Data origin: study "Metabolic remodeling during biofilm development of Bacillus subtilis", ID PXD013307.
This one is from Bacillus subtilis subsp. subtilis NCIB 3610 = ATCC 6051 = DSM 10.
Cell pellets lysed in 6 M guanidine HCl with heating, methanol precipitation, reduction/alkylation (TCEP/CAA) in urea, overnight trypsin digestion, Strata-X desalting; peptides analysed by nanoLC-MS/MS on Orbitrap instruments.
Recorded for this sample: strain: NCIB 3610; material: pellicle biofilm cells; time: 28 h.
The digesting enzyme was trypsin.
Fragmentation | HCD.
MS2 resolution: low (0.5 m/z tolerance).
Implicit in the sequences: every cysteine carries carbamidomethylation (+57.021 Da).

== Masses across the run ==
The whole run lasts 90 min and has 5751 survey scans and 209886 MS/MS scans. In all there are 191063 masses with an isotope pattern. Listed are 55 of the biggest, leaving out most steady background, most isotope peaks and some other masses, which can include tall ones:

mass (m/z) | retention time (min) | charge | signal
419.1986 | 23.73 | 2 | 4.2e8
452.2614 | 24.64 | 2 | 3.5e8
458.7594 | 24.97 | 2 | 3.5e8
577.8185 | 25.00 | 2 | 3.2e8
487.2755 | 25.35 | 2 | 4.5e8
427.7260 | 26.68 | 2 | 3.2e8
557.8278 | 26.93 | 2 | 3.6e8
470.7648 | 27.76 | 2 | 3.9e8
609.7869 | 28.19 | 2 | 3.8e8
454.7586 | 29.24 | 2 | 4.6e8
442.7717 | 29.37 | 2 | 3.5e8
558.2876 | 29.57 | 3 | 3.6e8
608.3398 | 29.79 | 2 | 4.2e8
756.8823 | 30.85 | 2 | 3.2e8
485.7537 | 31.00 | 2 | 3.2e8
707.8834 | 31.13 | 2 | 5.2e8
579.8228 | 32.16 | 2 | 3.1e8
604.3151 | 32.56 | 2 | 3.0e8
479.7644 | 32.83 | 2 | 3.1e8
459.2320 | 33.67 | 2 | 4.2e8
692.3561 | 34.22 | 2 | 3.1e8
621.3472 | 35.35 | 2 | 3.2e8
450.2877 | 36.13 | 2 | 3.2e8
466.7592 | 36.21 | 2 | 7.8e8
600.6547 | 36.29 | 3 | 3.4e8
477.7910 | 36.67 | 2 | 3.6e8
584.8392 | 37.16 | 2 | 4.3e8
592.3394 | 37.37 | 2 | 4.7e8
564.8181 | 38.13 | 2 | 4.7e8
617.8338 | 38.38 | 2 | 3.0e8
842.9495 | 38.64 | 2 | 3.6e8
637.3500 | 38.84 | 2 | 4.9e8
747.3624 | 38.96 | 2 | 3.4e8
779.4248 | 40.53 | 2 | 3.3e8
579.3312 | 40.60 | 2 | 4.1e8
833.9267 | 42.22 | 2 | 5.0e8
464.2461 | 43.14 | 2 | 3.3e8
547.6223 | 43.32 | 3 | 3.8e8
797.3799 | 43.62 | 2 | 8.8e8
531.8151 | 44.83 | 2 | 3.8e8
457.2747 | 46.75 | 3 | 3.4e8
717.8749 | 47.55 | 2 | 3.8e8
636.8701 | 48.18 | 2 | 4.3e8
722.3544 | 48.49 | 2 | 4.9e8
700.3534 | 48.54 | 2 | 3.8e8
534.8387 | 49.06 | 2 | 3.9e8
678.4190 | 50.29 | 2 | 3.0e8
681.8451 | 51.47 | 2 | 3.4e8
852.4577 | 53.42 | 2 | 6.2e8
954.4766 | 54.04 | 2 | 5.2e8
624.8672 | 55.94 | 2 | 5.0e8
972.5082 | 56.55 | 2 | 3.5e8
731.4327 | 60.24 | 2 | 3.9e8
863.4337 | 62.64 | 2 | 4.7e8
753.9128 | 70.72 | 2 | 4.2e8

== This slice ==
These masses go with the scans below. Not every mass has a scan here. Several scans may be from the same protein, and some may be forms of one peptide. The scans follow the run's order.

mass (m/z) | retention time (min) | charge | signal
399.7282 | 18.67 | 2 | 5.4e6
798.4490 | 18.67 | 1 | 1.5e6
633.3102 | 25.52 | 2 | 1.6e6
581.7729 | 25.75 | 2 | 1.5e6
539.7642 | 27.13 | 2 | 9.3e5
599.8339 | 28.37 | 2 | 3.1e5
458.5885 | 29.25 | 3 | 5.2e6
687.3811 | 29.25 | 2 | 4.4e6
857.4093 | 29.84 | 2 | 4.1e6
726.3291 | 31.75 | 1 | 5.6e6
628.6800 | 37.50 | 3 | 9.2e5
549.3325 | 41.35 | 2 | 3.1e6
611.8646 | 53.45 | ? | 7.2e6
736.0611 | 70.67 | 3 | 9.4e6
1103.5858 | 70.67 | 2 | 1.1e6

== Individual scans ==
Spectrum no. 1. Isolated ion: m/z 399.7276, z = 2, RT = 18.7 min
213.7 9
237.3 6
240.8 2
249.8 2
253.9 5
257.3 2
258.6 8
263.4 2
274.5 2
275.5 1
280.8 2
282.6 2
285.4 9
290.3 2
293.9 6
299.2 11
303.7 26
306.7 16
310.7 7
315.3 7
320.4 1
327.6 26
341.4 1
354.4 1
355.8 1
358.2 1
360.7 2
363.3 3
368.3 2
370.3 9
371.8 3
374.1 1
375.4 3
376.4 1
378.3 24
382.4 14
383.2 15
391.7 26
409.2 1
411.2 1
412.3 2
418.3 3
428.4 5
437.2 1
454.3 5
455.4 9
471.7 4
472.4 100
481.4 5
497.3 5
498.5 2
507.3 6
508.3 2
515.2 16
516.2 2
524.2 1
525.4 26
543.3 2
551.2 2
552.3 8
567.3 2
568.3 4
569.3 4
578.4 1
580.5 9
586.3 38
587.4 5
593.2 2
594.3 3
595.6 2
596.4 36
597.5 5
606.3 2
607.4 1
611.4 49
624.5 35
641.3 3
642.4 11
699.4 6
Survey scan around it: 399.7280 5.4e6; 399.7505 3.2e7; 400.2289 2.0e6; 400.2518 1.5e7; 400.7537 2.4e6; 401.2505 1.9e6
Assignments:
363.3 → b4-H2O
418.3 → y3
497.3 → y4-H2O
498.5 → y4-H2O iso1
515.2 → y4
516.2 → y4 iso1
568.3 → y5-H2O
569.3 → y5-NH3
586.3 → y5
587.4 → y5 iso1
624.5 → b6
699.4 → y6
Shortlist:
1. VIAPDQR (very high)
From: AB hydrolase superfamily protein YfhM (yfhM, O31581)

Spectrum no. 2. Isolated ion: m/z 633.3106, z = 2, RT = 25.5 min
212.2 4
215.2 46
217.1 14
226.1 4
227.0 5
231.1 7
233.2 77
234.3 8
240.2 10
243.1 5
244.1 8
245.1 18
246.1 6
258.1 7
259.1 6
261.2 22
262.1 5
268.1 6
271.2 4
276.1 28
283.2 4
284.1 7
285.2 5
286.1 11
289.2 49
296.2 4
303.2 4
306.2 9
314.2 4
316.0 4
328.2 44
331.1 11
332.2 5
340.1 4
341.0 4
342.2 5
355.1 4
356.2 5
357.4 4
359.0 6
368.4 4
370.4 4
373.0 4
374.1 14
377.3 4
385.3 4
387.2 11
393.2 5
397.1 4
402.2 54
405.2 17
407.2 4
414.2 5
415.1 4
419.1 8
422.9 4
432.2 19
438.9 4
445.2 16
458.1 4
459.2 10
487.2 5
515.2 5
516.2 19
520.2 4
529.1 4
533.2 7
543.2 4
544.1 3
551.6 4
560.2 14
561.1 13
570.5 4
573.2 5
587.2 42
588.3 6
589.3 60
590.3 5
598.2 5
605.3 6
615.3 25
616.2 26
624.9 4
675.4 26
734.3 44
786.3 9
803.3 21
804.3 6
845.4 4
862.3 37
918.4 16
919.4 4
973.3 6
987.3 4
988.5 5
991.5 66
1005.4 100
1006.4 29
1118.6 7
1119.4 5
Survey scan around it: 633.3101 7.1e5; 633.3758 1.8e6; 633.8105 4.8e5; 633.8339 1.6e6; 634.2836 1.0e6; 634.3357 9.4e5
Assignments:
233.2 → a2
243.1 → b2-H2O
261.2 → b2
331.1 → y3
402.2 → y7 2+
414.2 → y4-H2O
432.2 → y4
445.2 → b4-H2O
543.2 → y5-H2O
560.2 → y10 2+
573.2 → b5-H2O
675.4 → y6
786.3 → y7-NH3
803.3 → y7
804.3 → y7 iso1
918.4 → y8
919.4 → y8 iso1
1005.4 → y9
1006.4 → y9 iso1
1118.6 → y10
1119.4 → y10 iso1
Shortlist:
1. FLSDQNETGVR (very high)
From: Anti-sigma-X factor RsiX (rsiX, P35166)

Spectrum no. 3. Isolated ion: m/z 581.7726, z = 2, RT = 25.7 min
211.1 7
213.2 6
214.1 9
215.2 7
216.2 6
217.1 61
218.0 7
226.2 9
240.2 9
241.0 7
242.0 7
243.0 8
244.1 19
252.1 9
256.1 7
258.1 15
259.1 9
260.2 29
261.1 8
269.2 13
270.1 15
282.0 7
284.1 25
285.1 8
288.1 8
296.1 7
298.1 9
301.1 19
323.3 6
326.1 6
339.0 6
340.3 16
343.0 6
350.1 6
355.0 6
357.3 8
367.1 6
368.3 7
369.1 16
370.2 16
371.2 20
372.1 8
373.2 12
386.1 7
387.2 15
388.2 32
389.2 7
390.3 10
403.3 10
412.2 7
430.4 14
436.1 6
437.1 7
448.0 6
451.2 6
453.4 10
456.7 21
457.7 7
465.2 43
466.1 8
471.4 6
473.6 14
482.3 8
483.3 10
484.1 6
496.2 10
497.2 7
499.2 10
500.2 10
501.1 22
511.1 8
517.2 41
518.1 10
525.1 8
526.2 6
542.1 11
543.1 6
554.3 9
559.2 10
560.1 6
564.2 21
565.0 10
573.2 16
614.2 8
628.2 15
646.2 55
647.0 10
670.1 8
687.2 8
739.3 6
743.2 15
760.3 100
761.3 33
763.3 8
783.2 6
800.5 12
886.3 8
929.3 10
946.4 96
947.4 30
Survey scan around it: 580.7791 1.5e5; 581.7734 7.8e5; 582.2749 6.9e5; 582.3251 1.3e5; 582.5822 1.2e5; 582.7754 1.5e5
Assignments:
217.1 → b2
260.2 → y2
370.2 → y3-H2O
371.2 → y3-NH3
388.2 → y3
389.2 → y3 iso1
499.2 → y4-H2O or b4-H2O
500.2 → y4-NH3 or b4-NH3
517.2 → y4 or b4
628.2 → b5-H2O
646.2 → y5 or b5
760.3 → y6
761.3 → y6 iso1
886.3 → b7-NH3
946.4 → y7
947.4 → y7 iso1
Shortlist:
1. SEWNEEQIK (very high)
From: Anti-sigma-X factor RsiX (rsiX, P35166)

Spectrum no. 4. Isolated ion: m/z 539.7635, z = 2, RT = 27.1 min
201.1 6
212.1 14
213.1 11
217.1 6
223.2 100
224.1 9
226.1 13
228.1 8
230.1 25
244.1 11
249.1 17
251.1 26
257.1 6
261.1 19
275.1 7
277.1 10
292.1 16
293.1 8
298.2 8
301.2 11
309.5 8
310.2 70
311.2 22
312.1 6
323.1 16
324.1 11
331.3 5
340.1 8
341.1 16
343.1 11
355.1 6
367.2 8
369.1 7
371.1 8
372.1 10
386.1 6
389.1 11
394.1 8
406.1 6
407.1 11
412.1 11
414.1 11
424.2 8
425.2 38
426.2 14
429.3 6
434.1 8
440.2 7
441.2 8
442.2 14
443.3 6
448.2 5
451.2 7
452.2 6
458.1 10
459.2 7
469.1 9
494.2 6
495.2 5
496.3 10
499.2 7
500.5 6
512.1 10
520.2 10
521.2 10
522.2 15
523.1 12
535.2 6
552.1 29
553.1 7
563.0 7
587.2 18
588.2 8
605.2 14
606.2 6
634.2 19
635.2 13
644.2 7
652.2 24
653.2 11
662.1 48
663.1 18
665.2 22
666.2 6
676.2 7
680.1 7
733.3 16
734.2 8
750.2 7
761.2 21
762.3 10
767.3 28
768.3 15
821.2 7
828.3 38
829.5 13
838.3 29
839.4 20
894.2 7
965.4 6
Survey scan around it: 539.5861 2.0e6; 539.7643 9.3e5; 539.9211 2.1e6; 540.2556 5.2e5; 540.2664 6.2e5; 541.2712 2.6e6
Assignments:
223.2 → a2
244.1 → y2-NH3
251.1 → b2
261.1 → y2
371.1 → y3-H2O
372.1 → y3-NH3
386.1 → a3
389.1 → y3
414.1 → b3
496.3 → y7 2+
535.2 → y4-NH3
552.1 → y4
553.1 → y4 iso1
665.2 → y5
666.2 → y5 iso1
828.3 → y6
829.5 → y6 iso1
Shortlist:
1. SYYLYQNK (very high)
From: Anti-sigma-X factor RsiX (rsiX, P35166)

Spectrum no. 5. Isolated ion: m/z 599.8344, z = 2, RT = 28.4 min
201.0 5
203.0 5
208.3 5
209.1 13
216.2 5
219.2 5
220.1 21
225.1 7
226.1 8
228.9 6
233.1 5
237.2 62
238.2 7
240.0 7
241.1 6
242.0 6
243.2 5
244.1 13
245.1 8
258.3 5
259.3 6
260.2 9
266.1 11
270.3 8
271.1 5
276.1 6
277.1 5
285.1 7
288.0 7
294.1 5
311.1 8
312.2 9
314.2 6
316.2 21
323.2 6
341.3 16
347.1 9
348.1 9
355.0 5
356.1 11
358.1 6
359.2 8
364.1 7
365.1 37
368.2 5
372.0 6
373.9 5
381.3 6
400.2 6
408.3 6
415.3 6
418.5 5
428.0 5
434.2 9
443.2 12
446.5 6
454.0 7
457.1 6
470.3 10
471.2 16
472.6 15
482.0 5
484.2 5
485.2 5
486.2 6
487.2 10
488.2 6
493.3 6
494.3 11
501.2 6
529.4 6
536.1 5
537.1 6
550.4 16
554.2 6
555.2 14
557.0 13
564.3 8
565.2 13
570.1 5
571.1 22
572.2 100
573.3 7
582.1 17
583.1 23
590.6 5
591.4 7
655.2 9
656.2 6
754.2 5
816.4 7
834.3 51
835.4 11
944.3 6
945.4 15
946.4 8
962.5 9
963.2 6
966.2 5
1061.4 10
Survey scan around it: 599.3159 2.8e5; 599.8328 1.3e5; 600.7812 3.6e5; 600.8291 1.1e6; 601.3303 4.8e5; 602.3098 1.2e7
Assignments:
209.1 → a2
220.1 → b2-NH3
237.2 → b2
260.2 → y2
347.1 → b3-H2O or y3
365.1 → b3
434.2 → a4
470.3 → b9 2+
494.3 → y4
550.4 → y10 2+
565.2 → y5
816.4 → y8-H2O
834.3 → y8
962.5 → y9
Shortlist:
1. VHQPATAFSIK (very high)
From: Anti-sigma-X factor RsiX (rsiX, P35166)

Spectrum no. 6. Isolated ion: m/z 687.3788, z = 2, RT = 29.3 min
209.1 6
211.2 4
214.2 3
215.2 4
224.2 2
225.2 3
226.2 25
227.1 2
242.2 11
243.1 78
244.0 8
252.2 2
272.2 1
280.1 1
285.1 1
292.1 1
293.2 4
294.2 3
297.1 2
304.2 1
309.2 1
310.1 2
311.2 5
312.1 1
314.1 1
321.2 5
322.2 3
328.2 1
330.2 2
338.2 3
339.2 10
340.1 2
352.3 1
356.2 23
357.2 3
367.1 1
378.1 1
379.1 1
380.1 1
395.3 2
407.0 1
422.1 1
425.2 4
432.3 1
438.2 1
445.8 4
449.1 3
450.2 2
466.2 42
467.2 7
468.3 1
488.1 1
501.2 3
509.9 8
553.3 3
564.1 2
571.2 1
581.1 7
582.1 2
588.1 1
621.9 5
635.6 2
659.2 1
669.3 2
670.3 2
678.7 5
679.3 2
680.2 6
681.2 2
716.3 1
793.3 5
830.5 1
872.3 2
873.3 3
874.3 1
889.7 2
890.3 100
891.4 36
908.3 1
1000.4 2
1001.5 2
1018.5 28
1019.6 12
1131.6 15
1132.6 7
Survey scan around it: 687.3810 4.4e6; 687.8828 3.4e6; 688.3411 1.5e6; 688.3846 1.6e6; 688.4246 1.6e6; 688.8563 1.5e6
Assignments:
215.2 → a2
225.2 → b2-H2O
226.2 → b2-NH3
243.1 → b2
321.2 → y2-NH3
339.2 → b3-NH3
356.2 → b3
357.2 → b3 iso1
395.3 → y3
449.1 → y4-NH3
466.2 → y4
509.9 → y9 2+
553.3 → a5
680.2 → y6
681.2 → y6 iso1
873.3 → y8-NH3
874.3 → y8-NH3 iso1
890.3 → y8
891.4 → y8 iso1
1018.5 → y9
1131.6 → y10
1132.6 → y10 iso1
Shortlist:
1. NQIKPLVDAGYR (very high)
From: AB hydrolase superfamily protein YfhM (yfhM, O31581)

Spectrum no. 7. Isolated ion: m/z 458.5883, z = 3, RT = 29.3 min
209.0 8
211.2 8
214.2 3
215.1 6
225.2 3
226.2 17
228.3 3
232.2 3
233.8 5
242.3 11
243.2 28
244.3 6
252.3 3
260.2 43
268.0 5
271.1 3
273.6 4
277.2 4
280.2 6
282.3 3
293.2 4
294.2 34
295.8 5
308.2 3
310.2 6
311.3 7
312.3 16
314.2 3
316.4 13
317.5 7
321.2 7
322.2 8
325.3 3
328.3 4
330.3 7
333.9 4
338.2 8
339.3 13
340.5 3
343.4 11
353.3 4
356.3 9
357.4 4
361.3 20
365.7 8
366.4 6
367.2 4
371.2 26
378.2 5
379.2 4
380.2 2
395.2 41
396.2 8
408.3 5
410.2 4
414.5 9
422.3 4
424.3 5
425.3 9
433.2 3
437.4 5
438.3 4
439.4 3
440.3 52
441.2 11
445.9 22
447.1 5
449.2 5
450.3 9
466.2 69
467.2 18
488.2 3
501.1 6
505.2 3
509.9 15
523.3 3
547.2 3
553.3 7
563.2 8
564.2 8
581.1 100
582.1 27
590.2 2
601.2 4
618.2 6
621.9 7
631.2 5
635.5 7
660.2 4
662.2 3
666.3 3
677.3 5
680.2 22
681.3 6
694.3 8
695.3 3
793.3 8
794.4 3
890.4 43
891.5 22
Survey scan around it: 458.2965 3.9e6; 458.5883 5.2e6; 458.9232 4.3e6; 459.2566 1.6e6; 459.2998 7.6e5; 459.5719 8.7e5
Same neutral mass as scan 6, at another charge and at about the same time. Shared peaks include scan 6's b3, y3, y4, y6 and y8.
Assignments:
356.3 → b3
395.2 → y3
396.2 → y3 iso1
445.9 → y8 2+ or b8-H2O 2+
466.2 → y4
509.9 → y9 2+ or b10-H2O 2+
563.2 → y5-H2O
581.1 → y5
582.1 → y5 iso1
680.2 → y6
681.3 → y6 iso1
694.3 → b6
695.3 → b6 iso1
793.3 → y7
794.4 → y7 iso1
890.4 → y8
891.5 → y8 iso1
Shortlist:
1. NQIKPLVDAGYR (very high)
From: AB hydrolase superfamily protein YfhM (yfhM, O31581)

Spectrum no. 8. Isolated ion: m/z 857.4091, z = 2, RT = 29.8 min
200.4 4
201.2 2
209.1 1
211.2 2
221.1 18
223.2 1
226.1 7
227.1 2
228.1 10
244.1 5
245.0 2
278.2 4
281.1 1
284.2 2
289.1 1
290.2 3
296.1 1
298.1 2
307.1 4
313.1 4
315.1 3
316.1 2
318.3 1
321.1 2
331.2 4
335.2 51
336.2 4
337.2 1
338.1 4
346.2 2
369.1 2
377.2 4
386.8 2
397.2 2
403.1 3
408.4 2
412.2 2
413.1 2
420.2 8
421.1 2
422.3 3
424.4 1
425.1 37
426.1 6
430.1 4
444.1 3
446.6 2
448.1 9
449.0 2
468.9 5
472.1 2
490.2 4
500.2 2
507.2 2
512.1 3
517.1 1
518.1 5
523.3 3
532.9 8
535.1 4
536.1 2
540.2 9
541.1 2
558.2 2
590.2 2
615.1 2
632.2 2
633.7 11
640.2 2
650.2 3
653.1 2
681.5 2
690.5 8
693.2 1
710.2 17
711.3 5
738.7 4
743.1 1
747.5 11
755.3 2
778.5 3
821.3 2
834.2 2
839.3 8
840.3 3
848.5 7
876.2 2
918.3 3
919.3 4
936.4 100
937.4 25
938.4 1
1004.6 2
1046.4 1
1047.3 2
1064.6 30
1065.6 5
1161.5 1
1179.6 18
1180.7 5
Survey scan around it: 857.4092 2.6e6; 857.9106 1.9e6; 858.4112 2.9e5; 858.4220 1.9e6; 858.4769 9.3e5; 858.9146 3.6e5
Assignments:
221.1 → b2
307.1 → a3
321.1 → y2-NH3
335.2 → b3
338.1 → y2
420.2 → a4 or y7 2+
425.1 → y3
426.1 → y3 iso1
430.1 → b4-H2O
448.1 → b4
449.0 → b4 iso1
518.1 → b5-NH3
535.1 → b5
536.1 → b5 iso1
540.2 → y4
541.1 → y4 iso1
633.7 → y11 2+
650.2 → b6
710.2 → y6
711.3 → y6 iso1
747.5 → y13 2+
839.3 → y7
840.3 → y7 iso1
848.5 → parent-H2O 2+
919.3 → y8-NH3
936.4 → y8
937.4 → y8 iso1
1064.6 → y9
1065.6 → y9 iso1
1179.6 → y10
1180.7 → y10 iso1
Shortlist:
1. GYNLSDKPEGIDSYR (very high)
From: AB hydrolase superfamily protein YfhM (yfhM, O31581)

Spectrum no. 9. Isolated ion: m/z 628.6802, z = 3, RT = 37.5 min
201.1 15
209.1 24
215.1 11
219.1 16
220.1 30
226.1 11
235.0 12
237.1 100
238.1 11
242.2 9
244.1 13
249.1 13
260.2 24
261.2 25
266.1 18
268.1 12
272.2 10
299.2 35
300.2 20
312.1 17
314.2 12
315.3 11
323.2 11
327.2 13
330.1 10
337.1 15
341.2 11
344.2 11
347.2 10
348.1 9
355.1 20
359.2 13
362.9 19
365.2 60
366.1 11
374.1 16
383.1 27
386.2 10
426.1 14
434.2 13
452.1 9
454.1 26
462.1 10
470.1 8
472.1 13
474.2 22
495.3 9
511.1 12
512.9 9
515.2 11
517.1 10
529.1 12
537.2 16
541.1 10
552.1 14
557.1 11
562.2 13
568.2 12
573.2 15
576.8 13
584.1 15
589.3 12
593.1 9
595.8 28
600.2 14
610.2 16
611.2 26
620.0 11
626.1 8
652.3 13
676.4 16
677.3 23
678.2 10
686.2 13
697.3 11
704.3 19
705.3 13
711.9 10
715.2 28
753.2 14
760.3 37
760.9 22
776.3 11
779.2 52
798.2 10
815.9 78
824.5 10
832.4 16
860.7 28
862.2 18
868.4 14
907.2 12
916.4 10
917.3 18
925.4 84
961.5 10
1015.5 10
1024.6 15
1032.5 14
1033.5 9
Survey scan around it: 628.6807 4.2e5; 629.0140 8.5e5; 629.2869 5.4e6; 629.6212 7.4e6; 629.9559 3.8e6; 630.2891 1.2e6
Assignments:
209.1 → a2
237.1 → b2
337.1 → a3
347.2 → b3-H2O
365.2 → b3
366.1 → b3 iso1
462.1 → b4
474.2 → y4
515.2 → b5-H2O
589.3 → y5
626.1 → y11 2+
676.4 → y12 2+
704.3 → y6
711.9 → y13 2+
760.3 → y14 2+
824.5 → y15 2+
832.4 → y7
1032.5 → y9
1033.5 → y9 iso1
Shortlist:
1. VHQPATAFSIKDDTLLK (very high)
From: Anti-sigma-X factor RsiX (rsiX, P35166)

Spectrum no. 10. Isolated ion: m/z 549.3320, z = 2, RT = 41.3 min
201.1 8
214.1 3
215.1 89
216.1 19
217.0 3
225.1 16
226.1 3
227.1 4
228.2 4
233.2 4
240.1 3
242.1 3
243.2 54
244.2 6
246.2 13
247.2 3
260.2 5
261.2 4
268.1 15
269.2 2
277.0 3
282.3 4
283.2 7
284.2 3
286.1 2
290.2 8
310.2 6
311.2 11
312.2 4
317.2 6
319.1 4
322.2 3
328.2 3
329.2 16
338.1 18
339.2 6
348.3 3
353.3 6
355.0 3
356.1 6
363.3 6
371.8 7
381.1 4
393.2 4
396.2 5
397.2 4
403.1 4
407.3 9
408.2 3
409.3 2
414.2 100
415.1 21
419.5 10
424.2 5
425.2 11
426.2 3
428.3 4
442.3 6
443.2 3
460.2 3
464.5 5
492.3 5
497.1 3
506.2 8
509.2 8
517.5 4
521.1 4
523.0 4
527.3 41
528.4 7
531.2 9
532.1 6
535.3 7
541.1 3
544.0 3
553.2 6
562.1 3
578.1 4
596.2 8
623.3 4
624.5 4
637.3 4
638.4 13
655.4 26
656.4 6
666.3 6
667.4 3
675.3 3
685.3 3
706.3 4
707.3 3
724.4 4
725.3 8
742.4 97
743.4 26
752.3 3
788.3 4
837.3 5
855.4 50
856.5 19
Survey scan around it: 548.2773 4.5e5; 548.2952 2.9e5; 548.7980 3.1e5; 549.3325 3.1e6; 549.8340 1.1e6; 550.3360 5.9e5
Assignments:
215.1 → a2
225.1 → b2-H2O
243.2 → b2
246.2 → y2
317.2 → y3
338.1 → b3-H2O
356.1 → b3
396.2 → y4-H2O
414.2 → y4
415.1 → y4 iso1
425.2 → b4-H2O
426.2 → b4-H2O iso1
527.3 → y5
528.4 → y5 iso1
638.4 → y6-NH3
655.4 → y6
656.4 → y6 iso1
666.3 → b6-H2O
724.4 → y7-H2O
725.3 → y7-NH3
742.4 → y7
743.4 → y7 iso1
855.4 → y8
856.5 → y8 iso1
Shortlist:
1. ELLSQLPAVK (very high)
From: Anti-sigma-X factor RsiX (rsiX, P35166)

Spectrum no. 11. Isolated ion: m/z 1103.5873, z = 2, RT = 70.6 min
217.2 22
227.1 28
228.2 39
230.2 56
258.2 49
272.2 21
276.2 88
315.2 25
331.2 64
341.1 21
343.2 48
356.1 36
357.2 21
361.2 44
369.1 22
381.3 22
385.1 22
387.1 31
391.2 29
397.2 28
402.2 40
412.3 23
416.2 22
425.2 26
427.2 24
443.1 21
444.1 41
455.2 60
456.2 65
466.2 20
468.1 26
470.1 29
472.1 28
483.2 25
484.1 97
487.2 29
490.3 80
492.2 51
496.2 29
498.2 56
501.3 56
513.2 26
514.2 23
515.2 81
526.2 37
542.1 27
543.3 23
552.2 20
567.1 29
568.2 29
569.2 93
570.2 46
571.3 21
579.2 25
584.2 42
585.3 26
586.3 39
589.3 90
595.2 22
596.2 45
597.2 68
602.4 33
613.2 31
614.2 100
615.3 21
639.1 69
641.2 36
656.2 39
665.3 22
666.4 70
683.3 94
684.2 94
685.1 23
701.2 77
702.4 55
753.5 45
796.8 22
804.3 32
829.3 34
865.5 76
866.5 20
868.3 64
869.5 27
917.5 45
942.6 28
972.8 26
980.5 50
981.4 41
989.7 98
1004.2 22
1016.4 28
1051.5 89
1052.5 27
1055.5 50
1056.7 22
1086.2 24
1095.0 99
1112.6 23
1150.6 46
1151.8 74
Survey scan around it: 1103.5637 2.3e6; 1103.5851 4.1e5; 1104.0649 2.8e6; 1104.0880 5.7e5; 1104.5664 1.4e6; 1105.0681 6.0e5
Assignments:
276.2 → y2
391.2 → y3
425.2 → b4-H2O
443.1 → b4
492.2 → y4
829.3 → b7
868.3 → y7
942.6 → b8
989.7 → y17 2+
1055.5 → b9
1095.0 → parent-H2O 2+
1112.6 → b10
1151.8 → y10
Shortlist:
1. IDTLRDDIIGLITQFTDEK (very high)
From: AB hydrolase superfamily protein YfhM (yfhM, O31581)

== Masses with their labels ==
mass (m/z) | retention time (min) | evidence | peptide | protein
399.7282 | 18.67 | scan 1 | VIAPDQR | yfhM
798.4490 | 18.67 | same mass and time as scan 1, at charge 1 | VIAPDQR | yfhM
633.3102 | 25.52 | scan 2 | FLSDQNETGVR | rsiX
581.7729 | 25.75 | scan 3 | SEWNEEQIK | rsiX
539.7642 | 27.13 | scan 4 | SYYLYQNK | rsiX
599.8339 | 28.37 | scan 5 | VHQPATAFSIK | rsiX
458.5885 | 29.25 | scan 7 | NQIKPLVDAGYR | yfhM
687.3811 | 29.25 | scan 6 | NQIKPLVDAGYR | yfhM
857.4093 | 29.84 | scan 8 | GYNLSDKPEGIDSYR | yfhM
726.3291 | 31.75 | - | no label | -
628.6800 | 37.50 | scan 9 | VHQPATAFSIKDDTLLK | rsiX
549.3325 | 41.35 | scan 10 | ELLSQLPAVK | rsiX
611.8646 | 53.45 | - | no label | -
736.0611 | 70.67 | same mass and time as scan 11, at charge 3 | IDTLRDDIIGLITQFTDEK | yfhM
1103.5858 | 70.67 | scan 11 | IDTLRDDIIGLITQFTDEK | yfhM

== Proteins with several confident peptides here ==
- Scans 1, 6, 7, 8 and 11: 4 peptides of AB hydrolase superfamily protein YfhM (yfhM, O31581). These scans cover residues 44-96 of its 286 residues.
- Scans 2, 3, 4, 5, 9 and 10: 6 peptides of Anti-sigma-X factor RsiX (rsiX, P35166). These scans cover residues 4-22, 183-199, 216-226 and 245-252 of its 368 residues.